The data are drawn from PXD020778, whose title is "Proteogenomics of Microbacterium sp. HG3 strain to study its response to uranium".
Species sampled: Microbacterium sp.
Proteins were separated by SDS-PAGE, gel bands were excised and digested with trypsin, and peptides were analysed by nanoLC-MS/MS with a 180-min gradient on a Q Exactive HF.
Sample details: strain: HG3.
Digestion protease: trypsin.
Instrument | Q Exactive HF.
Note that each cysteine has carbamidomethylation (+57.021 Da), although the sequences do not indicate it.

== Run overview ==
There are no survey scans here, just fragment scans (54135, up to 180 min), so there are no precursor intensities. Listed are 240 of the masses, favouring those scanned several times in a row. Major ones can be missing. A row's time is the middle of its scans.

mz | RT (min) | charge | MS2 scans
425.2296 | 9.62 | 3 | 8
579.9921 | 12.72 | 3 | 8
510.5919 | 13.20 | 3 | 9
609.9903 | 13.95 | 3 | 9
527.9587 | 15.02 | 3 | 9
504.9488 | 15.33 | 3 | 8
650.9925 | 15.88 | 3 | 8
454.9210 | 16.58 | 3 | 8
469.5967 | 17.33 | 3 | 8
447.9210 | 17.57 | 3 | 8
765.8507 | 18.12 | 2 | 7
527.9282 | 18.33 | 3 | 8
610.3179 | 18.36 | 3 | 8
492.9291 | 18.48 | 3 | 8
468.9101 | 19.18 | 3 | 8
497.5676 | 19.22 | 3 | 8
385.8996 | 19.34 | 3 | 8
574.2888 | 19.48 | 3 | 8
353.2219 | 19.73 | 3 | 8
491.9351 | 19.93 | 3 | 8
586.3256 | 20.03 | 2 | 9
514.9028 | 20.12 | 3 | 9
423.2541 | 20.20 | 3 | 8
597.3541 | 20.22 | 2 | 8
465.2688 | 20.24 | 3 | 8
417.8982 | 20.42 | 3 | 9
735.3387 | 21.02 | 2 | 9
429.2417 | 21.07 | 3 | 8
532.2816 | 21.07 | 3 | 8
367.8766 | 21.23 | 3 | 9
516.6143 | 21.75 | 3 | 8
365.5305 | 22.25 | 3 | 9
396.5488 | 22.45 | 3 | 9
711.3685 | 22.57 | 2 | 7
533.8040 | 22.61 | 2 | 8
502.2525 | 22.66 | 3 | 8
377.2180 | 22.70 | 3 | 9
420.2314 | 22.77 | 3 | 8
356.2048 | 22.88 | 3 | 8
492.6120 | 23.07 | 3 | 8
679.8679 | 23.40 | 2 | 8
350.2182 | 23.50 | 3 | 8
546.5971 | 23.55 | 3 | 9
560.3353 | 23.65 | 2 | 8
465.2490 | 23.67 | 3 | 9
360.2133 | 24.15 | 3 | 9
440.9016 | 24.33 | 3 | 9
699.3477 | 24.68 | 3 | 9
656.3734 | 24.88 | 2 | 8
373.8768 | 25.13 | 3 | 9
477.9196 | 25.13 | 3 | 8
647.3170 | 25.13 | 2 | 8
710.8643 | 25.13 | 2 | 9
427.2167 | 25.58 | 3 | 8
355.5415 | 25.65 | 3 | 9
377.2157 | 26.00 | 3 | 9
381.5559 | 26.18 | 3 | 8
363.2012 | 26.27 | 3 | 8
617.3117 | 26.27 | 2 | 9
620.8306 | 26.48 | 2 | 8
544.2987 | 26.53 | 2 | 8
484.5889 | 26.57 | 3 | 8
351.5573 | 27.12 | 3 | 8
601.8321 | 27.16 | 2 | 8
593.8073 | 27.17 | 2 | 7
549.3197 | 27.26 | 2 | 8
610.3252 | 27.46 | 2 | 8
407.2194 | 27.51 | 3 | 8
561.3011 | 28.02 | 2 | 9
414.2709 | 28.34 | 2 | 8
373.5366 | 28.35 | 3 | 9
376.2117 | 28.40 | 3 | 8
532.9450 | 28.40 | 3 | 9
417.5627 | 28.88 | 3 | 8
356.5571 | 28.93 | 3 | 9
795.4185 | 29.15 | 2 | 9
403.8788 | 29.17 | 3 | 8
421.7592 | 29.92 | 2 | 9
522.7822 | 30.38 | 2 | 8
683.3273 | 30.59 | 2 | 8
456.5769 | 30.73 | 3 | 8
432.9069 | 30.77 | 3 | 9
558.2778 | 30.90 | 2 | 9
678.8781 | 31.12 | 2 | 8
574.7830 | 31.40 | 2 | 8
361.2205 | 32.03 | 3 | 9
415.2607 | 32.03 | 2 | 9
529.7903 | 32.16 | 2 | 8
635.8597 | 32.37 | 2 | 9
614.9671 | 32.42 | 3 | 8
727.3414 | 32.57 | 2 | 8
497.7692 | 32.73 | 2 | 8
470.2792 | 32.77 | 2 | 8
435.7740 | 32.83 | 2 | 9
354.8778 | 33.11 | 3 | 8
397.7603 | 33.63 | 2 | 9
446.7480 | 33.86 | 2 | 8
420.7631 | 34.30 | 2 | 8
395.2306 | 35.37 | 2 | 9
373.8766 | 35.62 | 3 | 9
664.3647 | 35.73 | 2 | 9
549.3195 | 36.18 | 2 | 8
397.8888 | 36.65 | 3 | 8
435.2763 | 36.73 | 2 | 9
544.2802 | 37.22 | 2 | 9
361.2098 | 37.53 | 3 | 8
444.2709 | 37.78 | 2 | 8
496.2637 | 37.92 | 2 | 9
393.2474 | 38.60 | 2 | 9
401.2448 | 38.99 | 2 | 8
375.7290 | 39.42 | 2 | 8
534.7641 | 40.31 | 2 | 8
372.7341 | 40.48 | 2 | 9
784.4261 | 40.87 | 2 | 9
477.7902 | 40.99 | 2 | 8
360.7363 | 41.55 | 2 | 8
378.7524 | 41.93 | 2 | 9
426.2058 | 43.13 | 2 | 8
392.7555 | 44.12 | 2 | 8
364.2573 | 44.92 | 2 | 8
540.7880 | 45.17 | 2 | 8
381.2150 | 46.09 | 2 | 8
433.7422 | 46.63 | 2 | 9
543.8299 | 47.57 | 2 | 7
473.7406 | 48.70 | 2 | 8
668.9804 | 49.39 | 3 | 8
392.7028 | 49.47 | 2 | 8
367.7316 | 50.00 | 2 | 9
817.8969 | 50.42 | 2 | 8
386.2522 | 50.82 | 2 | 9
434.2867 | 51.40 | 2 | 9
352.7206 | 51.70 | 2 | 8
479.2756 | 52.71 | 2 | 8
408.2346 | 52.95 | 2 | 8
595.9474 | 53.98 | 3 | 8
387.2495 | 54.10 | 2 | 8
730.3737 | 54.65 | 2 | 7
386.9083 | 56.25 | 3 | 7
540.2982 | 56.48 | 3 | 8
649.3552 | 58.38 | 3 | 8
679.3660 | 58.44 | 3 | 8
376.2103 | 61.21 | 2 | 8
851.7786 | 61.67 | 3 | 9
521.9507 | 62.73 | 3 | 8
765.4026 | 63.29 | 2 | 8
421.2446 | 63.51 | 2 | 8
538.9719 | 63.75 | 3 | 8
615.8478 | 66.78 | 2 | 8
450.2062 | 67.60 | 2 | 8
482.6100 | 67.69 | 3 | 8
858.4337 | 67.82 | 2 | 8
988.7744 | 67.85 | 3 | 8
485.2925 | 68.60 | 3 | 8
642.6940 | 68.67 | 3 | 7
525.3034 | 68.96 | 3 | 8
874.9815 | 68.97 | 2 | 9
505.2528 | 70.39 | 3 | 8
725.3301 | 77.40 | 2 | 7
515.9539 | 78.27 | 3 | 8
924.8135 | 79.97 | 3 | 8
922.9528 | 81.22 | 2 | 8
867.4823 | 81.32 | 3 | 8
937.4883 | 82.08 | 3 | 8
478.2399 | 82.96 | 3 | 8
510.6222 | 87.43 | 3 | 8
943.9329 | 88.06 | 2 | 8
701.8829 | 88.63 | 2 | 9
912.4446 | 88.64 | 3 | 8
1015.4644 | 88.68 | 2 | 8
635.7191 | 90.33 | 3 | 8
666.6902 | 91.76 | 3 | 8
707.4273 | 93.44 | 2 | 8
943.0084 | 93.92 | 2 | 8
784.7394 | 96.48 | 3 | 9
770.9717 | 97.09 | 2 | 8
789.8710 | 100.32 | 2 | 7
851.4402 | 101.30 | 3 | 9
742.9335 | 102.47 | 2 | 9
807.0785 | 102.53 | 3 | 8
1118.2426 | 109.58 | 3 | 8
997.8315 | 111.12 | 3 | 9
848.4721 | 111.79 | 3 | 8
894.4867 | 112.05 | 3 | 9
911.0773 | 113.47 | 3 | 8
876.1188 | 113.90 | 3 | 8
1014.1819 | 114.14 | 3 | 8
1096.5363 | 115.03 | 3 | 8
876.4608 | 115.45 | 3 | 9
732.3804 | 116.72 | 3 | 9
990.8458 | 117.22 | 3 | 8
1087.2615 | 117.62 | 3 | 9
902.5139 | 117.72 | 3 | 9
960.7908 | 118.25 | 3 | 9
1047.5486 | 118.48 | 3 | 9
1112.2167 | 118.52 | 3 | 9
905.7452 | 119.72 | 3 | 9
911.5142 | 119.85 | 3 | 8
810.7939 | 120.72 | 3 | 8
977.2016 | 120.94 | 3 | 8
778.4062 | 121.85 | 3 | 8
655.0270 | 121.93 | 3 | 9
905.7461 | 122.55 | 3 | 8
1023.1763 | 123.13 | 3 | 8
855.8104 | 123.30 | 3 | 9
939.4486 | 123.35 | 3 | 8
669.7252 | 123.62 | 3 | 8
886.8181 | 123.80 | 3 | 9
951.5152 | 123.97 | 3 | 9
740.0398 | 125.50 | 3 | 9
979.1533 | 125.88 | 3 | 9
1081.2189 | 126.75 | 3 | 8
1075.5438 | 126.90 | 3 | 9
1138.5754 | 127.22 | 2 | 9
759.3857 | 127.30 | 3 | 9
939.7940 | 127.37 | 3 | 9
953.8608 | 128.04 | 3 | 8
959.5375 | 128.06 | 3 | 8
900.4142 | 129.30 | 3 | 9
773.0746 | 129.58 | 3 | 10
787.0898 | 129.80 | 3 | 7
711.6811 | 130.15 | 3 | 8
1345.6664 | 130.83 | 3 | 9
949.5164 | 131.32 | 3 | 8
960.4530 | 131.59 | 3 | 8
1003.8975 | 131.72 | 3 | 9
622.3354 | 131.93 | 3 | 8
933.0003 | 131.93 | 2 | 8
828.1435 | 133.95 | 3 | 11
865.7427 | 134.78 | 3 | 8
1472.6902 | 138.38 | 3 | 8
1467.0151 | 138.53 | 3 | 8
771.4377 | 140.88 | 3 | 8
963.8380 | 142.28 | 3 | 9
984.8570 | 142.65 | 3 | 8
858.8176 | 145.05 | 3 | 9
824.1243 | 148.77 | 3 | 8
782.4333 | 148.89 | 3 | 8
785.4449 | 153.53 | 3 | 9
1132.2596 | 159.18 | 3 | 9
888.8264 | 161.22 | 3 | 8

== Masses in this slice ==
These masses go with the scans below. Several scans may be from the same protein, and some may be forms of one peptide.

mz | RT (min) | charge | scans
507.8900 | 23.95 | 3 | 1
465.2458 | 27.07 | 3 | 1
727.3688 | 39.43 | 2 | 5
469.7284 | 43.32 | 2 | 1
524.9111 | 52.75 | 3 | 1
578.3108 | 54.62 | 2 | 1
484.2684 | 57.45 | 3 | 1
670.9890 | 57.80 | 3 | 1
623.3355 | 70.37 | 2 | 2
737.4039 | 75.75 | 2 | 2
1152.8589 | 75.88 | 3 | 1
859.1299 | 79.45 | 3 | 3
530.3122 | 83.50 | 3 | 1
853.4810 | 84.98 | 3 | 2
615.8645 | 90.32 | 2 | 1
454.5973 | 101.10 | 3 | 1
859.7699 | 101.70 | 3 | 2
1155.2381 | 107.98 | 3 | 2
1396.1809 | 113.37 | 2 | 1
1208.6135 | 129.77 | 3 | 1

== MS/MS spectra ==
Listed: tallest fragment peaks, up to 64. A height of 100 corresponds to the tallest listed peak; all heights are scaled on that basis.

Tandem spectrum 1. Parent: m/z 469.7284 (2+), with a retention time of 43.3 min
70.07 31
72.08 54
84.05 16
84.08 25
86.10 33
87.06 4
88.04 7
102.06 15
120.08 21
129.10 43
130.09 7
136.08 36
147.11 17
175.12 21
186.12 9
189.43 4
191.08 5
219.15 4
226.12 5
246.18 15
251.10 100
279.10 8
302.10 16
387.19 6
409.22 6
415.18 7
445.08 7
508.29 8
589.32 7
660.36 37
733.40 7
Marked peaks: 147.11 (y1); 246.18 (y2); 589.32 (y5); 660.36 (y6); 279.10 (b2); 129.10 (y1-H2O); 130.09 (y1-NH3); 88.04 (a1); 251.10 (a2); 302.10 (internal ADD); 415.18 (internal ADDL); 72.08 (imm V); 84.08 (imm K-NH3); 86.10 (imm L/I); 136.08 (imm Y)
Hits: {"DYADDLVK": "98%"}

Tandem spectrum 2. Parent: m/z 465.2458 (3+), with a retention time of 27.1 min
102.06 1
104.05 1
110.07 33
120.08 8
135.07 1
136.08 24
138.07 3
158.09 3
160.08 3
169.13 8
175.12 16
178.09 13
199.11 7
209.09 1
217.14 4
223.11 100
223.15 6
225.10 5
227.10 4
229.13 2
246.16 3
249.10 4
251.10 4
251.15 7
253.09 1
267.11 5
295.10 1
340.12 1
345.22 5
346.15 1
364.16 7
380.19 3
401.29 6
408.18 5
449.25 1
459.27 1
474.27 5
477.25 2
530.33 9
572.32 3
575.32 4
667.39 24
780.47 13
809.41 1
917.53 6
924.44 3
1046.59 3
Marked peaks: 175.12 (y1); 401.29 (y3); 530.33 (y4); 667.39 (y5); 780.47 (y6); 917.53 (y7); 459.27 (y7++); 572.32 (y9++); 251.10 (b2); 158.09 (y1-NH3); 223.11 (a2); 199.11 (internal PE-CO); 209.09 (internal PE-H2O); 223.15 (internal HL-CO); 227.10 (internal PE); 249.10 (internal EH-H2O); 251.15 (internal HL); 267.11 (internal EH); 346.15 (internal PEH-H2O); 364.16 (internal PEH); 380.19 (internal EHL); 477.25 (internal PEHL); 102.06 (imm E); 110.07 (imm H); 136.08 (imm Y)
Hits: {"SYPEHLHELIR": "99%"}
From: SGNH/GDSL hydrolase family protein (F6W70_16070, A0AAD3WZN1, Microbacterium maritypicum)
Looks chimeric with: LMSHDSFTEVAR [z=3] - 246.16 (y2); 345.22 (y3); 474.27 (y4); 575.32 (y5); 809.41 (y7); 924.44 (y8)

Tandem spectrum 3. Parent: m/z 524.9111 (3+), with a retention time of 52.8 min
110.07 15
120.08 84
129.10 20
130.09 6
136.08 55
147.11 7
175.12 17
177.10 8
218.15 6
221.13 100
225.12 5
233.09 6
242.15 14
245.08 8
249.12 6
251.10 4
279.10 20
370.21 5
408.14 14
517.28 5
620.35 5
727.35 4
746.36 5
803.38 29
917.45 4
Marked peaks: -
Hits: no peptide assigned

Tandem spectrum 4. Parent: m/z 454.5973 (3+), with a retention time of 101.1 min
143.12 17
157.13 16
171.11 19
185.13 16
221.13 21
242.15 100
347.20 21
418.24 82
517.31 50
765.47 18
Marked peaks: 347.20 (y3); 418.24 (y4); 517.31 (y5); 221.13 (a2); 143.12 (internal GL-CO); 157.13 (internal AL-CO); 171.11 (internal GL); 185.13 (internal AL)
Hits: {"TFALLEGLVATAR": "90%"}
From: SGNH/GDSL hydrolase family protein (F6W70_16070, A0AAD3WZN1, Microbacterium maritypicum)

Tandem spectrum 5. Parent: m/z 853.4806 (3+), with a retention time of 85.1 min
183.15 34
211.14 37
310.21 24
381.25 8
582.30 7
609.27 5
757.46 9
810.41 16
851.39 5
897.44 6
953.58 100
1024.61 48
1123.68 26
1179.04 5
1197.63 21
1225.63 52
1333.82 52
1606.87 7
Marked peaks: 757.46 (y7); 953.58 (y9); 1024.61 (y10); 1123.68 (y11); 1333.82 (y13); 582.30 (b5); 810.41 (b7); 897.44 (b8); 1225.63 (b12); 183.15 (internal PL-CO); 211.14 (internal PL); 310.21 (internal PLV); 381.25 (internal APLV)
Hits: {"REAPQIDSVTGAPLVAPVTLASLPR": "90%"}

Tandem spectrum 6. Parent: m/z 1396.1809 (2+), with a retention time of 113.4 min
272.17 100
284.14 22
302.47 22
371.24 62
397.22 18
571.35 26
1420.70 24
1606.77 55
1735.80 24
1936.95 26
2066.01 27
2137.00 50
Marked peaks: 272.17 (y2); 371.24 (y3); 571.35 (y5); 1420.70 (y12); 1606.77 (y13); 1735.80 (y14); 284.14 (internal PW); 397.22 (internal PWL)
Hits: {"GTTPWLAESLEWNDDYTQLTVVPR": "90%"}

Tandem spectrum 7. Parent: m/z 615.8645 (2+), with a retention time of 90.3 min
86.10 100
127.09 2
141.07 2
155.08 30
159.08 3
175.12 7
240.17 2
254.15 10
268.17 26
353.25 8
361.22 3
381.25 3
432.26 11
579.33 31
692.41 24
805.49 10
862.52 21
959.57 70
Marked peaks: 175.12 (y1); 361.22 (y3); 432.26 (y4); 579.33 (y5); 692.41 (y6); 805.49 (y7); 862.52 (y8); 959.57 (y9); 159.08 (b2); 141.07 (b2-H2O); 254.15 (b3-H2O); 127.09 (internal PG-CO); 155.08 (internal PG); 268.17 (internal IPG); 381.25 (internal IPGL); 86.10 (imm L/I)
Hits: {"ASIPGLLFASVR": "99%"}

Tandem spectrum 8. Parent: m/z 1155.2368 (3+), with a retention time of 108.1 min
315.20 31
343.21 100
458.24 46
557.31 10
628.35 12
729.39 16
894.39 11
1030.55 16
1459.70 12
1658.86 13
Marked peaks: 343.21 (y3); 458.24 (y4); 557.31 (y5); 628.35 (y6); 729.39 (y7); 1030.55 (y10); 1459.70 (y14); 894.39 (b8)
Hits: {"TTGENYDILQDTNNILVVDENASTLTAVDPAR via the M+1 peak": "80%", "something unlisted": "20%"}

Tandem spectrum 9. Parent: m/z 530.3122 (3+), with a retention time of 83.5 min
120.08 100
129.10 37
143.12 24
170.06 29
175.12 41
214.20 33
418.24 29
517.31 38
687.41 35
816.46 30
Marked peaks: 175.12 (y1); 418.24 (y4); 517.31 (y5); 687.41 (y7); 816.46 (y8); 120.08 (imm F)
Hits: {"ARTFALLEGLVATAR": "90%"}
From: SGNH/GDSL hydrolase family protein (F6W70_16070, A0AAD3WZN1, Microbacterium maritypicum)

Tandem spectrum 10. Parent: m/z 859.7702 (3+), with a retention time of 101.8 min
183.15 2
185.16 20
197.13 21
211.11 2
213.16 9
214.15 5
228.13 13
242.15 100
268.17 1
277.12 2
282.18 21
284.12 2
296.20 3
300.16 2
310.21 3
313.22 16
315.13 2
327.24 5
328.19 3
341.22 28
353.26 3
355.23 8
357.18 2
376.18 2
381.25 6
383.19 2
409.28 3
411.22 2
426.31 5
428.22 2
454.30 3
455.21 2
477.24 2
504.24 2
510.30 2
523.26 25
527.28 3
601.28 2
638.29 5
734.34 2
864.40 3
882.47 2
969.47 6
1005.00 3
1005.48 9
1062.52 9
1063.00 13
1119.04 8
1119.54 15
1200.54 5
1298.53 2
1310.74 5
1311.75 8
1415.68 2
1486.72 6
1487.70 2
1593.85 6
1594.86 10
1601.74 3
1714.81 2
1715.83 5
Marked peaks: 523.26 (y4); 638.29 (y5); 1200.54 (y9); 864.40 (y14++); 969.47 (y16++); 1005.00 (y17++); 1062.52 (y18++); 1119.04 (y19++); 242.15 (b3); 341.22 (b4); 454.30 (b5); 1298.53 (y10-NH3); 214.15 (a3); 313.22 (a4); 426.31 (a5); 185.16 (internal LV-CO); 213.16 (internal LV); 282.18 (internal API); 284.12 (internal DAP); 300.16 (internal LDA); 328.19 (internal VLD); 411.22 (internal PIAE); 510.30 (internal PIAEV); 1119.54 (y19++ iso1)
Hits: {"GALVLDAPIAEVLDRYNEDYNAR": "90%"}

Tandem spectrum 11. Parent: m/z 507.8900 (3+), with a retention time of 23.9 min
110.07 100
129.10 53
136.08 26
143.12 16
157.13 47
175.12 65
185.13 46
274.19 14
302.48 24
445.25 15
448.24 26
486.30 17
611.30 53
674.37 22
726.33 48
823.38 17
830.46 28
Marked peaks: 175.12 (y1); 448.24 (y3); 611.30 (y4); 726.33 (y5); 823.38 (y6); 110.07 (imm H); 136.08 (imm Y)
Hits: {"GGSHLCSPDYCLR": "90%"}
From: Formylglycine-generating enzyme family protein (PWF71_14525, A0AAJ6AT12, Microbacterium maritypicum)

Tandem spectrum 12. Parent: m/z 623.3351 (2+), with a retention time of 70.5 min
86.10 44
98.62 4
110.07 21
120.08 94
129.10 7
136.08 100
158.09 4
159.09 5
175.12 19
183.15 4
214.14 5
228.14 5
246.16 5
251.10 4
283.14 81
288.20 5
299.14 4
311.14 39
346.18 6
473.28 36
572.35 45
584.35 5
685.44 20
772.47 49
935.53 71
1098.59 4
Marked peaks: 175.12 (y1); 246.16 (y2); 473.28 (y5); 572.35 (y6); 685.44 (y7); 772.47 (y8); 935.53 (y9); 1098.59 (y10); 311.14 (b2); 158.09 (y1-NH3); 283.14 (a2); 228.14 (internal VGA); 251.10 (internal YS); 86.10 (imm L/I); 120.08 (imm F); 136.08 (imm Y)
Hits: {"FYYSIVGAVAR": "99%"}

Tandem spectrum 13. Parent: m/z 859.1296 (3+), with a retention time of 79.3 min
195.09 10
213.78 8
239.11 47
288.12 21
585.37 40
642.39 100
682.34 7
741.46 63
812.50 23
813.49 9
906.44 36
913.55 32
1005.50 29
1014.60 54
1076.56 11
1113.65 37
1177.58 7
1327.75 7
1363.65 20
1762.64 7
Marked peaks: 585.37 (y5); 642.39 (y6); 741.46 (y7); 812.50 (y8); 913.55 (y9); 1014.60 (y10); 1113.65 (y11); 1327.75 (y13); 239.11 (b2); 906.44 (b9); 1005.50 (b10); 1177.58 (b12); 1363.65 (b14); 682.34 (b14++); 288.12 (internal TAD)
Hits: {"THPAAVAEEVATADVVTTAVGPTVLR": "99%"}

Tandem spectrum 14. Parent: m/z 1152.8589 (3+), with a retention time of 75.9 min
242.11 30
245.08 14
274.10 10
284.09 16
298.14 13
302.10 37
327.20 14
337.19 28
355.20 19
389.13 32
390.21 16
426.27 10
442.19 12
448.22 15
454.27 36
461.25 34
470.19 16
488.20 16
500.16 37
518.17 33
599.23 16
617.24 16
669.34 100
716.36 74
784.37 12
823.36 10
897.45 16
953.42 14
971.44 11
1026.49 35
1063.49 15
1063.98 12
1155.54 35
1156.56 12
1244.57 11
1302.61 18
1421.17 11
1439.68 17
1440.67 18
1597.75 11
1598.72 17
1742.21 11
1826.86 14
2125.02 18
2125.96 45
Marked peaks: 390.21 (y4); 461.25 (y5); 669.34 (y7); 784.37 (y8); 897.45 (y9); 1026.49 (y10); 1155.54 (y11); 1302.61 (y12); 1439.68 (y13); 1597.75 (y15); 488.20 (b5); 617.24 (b6); 971.44 (b10); 298.14 (b3-H2O); 470.19 (b5-H2O); 599.23 (b6-H2O); 953.42 (b10-H2O); 242.11 (internal PGS); 274.10 (internal SEG); 284.09 (internal EGD-H2O); 302.10 (internal EGD); 355.20 (internal PGSL); 389.13 (internal SEGD); 454.27 (internal PGSLV); 1440.67 (y13 iso1)
Hits: {"VSEGDEPGSLVFDPSDVESAHFEEIDAHAGASR": "90%"}

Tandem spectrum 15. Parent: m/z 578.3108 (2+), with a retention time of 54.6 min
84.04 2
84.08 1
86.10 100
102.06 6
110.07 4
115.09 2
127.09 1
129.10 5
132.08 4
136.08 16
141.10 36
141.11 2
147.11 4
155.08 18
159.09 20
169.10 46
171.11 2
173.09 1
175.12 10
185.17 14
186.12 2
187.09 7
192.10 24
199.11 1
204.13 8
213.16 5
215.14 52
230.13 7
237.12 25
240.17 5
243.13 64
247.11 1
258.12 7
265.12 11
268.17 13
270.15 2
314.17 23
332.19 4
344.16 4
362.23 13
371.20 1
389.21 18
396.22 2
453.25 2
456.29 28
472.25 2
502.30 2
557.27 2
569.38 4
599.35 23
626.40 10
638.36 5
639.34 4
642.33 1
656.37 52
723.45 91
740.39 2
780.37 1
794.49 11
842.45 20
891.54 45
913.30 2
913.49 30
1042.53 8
Marked peaks: 147.11 (y1); 204.13 (y2); 332.19 (y3); 389.21 (y4); 502.30 (y5); 599.35 (y6); 656.37 (y7); 842.45 (y8); 913.49 (y9); 1042.53 (y10); 243.13 (b2); 314.17 (b3); 557.27 (b5); 129.10 (y1-H2O); 186.12 (y2-H2O); 215.14 (a2); 127.09 (internal GP-CO); 155.08 (internal GP); 171.11 (internal LG); 230.13 (internal AW-CO); 258.12 (internal AW); 268.17 (internal GPL); 396.22 (internal PLGQ); 453.25 (internal PLGQG); 84.04 (imm E-H2O); 84.08 (imm K-NH3); 86.10 (imm L/I); 102.06 (imm E); 159.09 (imm W)
Hits: {"IEAWGPLGQGK": "99%"}
From: 2,5-diketo-D-gluconic acid reductase (MLI01_06650, A0A4Y4B5M7, Microbacterium maritypicum)
Looks chimeric with: YTPAPGLPALR [z=2] - 175.12 (y1); 265.12 (b2); 456.29 (y4); 569.38 (y5); 626.40 (y6); 723.45 (y7); 794.49 (y8); 891.54 (y9)

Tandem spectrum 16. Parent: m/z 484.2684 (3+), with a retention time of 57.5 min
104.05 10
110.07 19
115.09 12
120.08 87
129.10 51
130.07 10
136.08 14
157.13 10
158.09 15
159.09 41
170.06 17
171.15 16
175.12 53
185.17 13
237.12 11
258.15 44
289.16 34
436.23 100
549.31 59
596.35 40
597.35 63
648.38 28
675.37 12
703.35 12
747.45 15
Marked peaks: -
Hits: unassigned
Part of the spectrum fits: MDKQTVVVLFGGR [z=3] - 175.12 (y1); 289.16 (y3); 436.23 (y4); 549.31 (y5); 648.38 (y6); 703.35 (b6); 747.45 (y7)

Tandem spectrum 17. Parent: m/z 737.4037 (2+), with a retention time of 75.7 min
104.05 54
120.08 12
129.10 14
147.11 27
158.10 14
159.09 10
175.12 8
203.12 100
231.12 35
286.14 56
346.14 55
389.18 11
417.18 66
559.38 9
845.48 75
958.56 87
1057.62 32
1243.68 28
Marked peaks: 147.11 (y1); 559.38 (y5); 845.48 (y8); 958.56 (y9); 1057.62 (y10); 231.12 (b2); 346.14 (b3); 417.18 (b4); 129.10 (y1-H2O); 203.12 (a2); 389.18 (a4); 286.14 (internal VDA); 104.05 (imm M)
Hits: {"MVDAVIGNDLSVIK": "99%"}
From: Penicillin-binding transpeptidase domain-containing protein (PWF71_00160, A0AAJ6ANG7, Microbacterium maritypicum)

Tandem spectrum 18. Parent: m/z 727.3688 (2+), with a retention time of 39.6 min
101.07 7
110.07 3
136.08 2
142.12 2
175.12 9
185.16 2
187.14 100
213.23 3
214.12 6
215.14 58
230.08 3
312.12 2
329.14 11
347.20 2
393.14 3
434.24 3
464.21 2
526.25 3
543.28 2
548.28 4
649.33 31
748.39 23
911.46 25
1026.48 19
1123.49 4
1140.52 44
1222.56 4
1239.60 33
Marked peaks: 175.12 (y1); 347.20 (y3); 434.24 (y4); 548.28 (y5); 649.33 (y6); 748.39 (y7); 911.46 (y8); 1026.48 (y9); 1140.52 (y10); 1239.60 (y11); 215.14 (b2); 1123.49 (y10-NH3); 1222.56 (y11-NH3); 526.25 (b5-NH3); 187.14 (a2); 214.12 (internal VN); 230.08 (internal ND); 329.14 (internal VND); 393.14 (internal NDY); 136.08 (imm Y)
Hits: {"TIVNDYVTNSTAR": "99%"}
From: Succinate dehydrogenase hydrophobic membrane anchor subunit (NMQ05_06195, A0ACD4B9X7, Microbacterium maritypicum)

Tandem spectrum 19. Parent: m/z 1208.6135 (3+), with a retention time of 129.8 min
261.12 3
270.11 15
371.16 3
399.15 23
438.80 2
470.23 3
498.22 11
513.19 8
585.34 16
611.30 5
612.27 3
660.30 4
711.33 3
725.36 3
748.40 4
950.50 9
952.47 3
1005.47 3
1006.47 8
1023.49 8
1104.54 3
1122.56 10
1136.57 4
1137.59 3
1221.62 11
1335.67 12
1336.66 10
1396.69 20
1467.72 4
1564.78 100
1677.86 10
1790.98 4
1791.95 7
Marked peaks: -
Hits: unidentified
Part of the spectrum fits: QSVYQAFQAVVNPGDEVLLPAPYWTTYPEAIR [z=3] - 585.34 (y5); 748.40 (y6); 950.50 (y8); 1023.49 (b9); 1122.56 (b10); 1136.57 (y9); 1221.62 (b11); 1335.67 (b12); 1396.69 (y11); 1467.72 (y12); 1564.78 (y13); 1677.86 (y14)

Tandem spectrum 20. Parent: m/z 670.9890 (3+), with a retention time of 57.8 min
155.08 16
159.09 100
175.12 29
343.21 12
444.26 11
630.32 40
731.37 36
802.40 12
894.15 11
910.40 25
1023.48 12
Marked peaks: 175.12 (y1); 343.21 (y3); 444.26 (y4); 630.32 (y6); 731.37 (y7); 802.40 (y8); 910.40 (b8); 1023.48 (b9); 159.09 (imm W)
Hits: {"TDQHLAEDLWATGETPAR": "90%"}

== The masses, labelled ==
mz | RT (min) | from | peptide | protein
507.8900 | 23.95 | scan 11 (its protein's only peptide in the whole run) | GGSHLCSPDYCLR | Formylglycine-generating enzyme family protein (A0AAJ6AT12) (rests on one peptide)
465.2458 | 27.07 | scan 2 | SYPEHLHELIR | SGNH/GDSL hydrolase family protein (A0AAD3WZN1)
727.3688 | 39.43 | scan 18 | TIVNDYVTNSTAR | Succinate dehydrogenase hydrophobic membrane anchor subunit (A0ACD4B9X7)
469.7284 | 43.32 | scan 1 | DYADDLVK | -
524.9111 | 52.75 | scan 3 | unknown | -
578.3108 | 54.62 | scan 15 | IEAWGPLGQGK | 2,5-diketo-D-gluconic acid reductase (A0A4Y4B5M7)
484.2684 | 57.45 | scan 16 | unknown | -
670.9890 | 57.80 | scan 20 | TDQHLAEDLWATGETPAR | -
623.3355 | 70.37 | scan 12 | FYYSIVGAVAR | -
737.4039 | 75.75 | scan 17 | MVDAVIGNDLSVIK | Penicillin-binding transpeptidase domain-containing protein (A0AAJ6ANG7)
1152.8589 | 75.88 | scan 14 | VSEGDEPGSLVFDPSDVESAHFEEIDAHAGASR | -
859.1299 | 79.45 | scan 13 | THPAAVAEEVATADVVTTAVGPTVLR | -
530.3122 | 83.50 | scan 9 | ARTFALLEGLVATAR | SGNH/GDSL hydrolase family protein (A0AAD3WZN1)
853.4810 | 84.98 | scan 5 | REAPQIDSVTGAPLVAPVTLASLPR | -
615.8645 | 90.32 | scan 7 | ASIPGLLFASVR | -
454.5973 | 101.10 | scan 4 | TFALLEGLVATAR | SGNH/GDSL hydrolase family protein (A0AAD3WZN1)
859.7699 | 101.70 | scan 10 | GALVLDAPIAEVLDRYNEDYNAR | -
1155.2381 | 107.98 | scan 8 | TTGENYDILQDTNNILVVDENASTLTAVDPAR via the M+1 peak (uncertain) | -
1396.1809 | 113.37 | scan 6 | GTTPWLAESLEWNDDYTQLTVVPR | -
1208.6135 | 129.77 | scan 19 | unknown | -

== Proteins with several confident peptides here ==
- Scans 2, 4 and 9: 3 peptides of SGNH/GDSL hydrolase family protein (F6W70_16070, A0AAD3WZN1, Microbacterium maritypicum). These scans cover residues 50-60 and 228-242 of its 245 residues.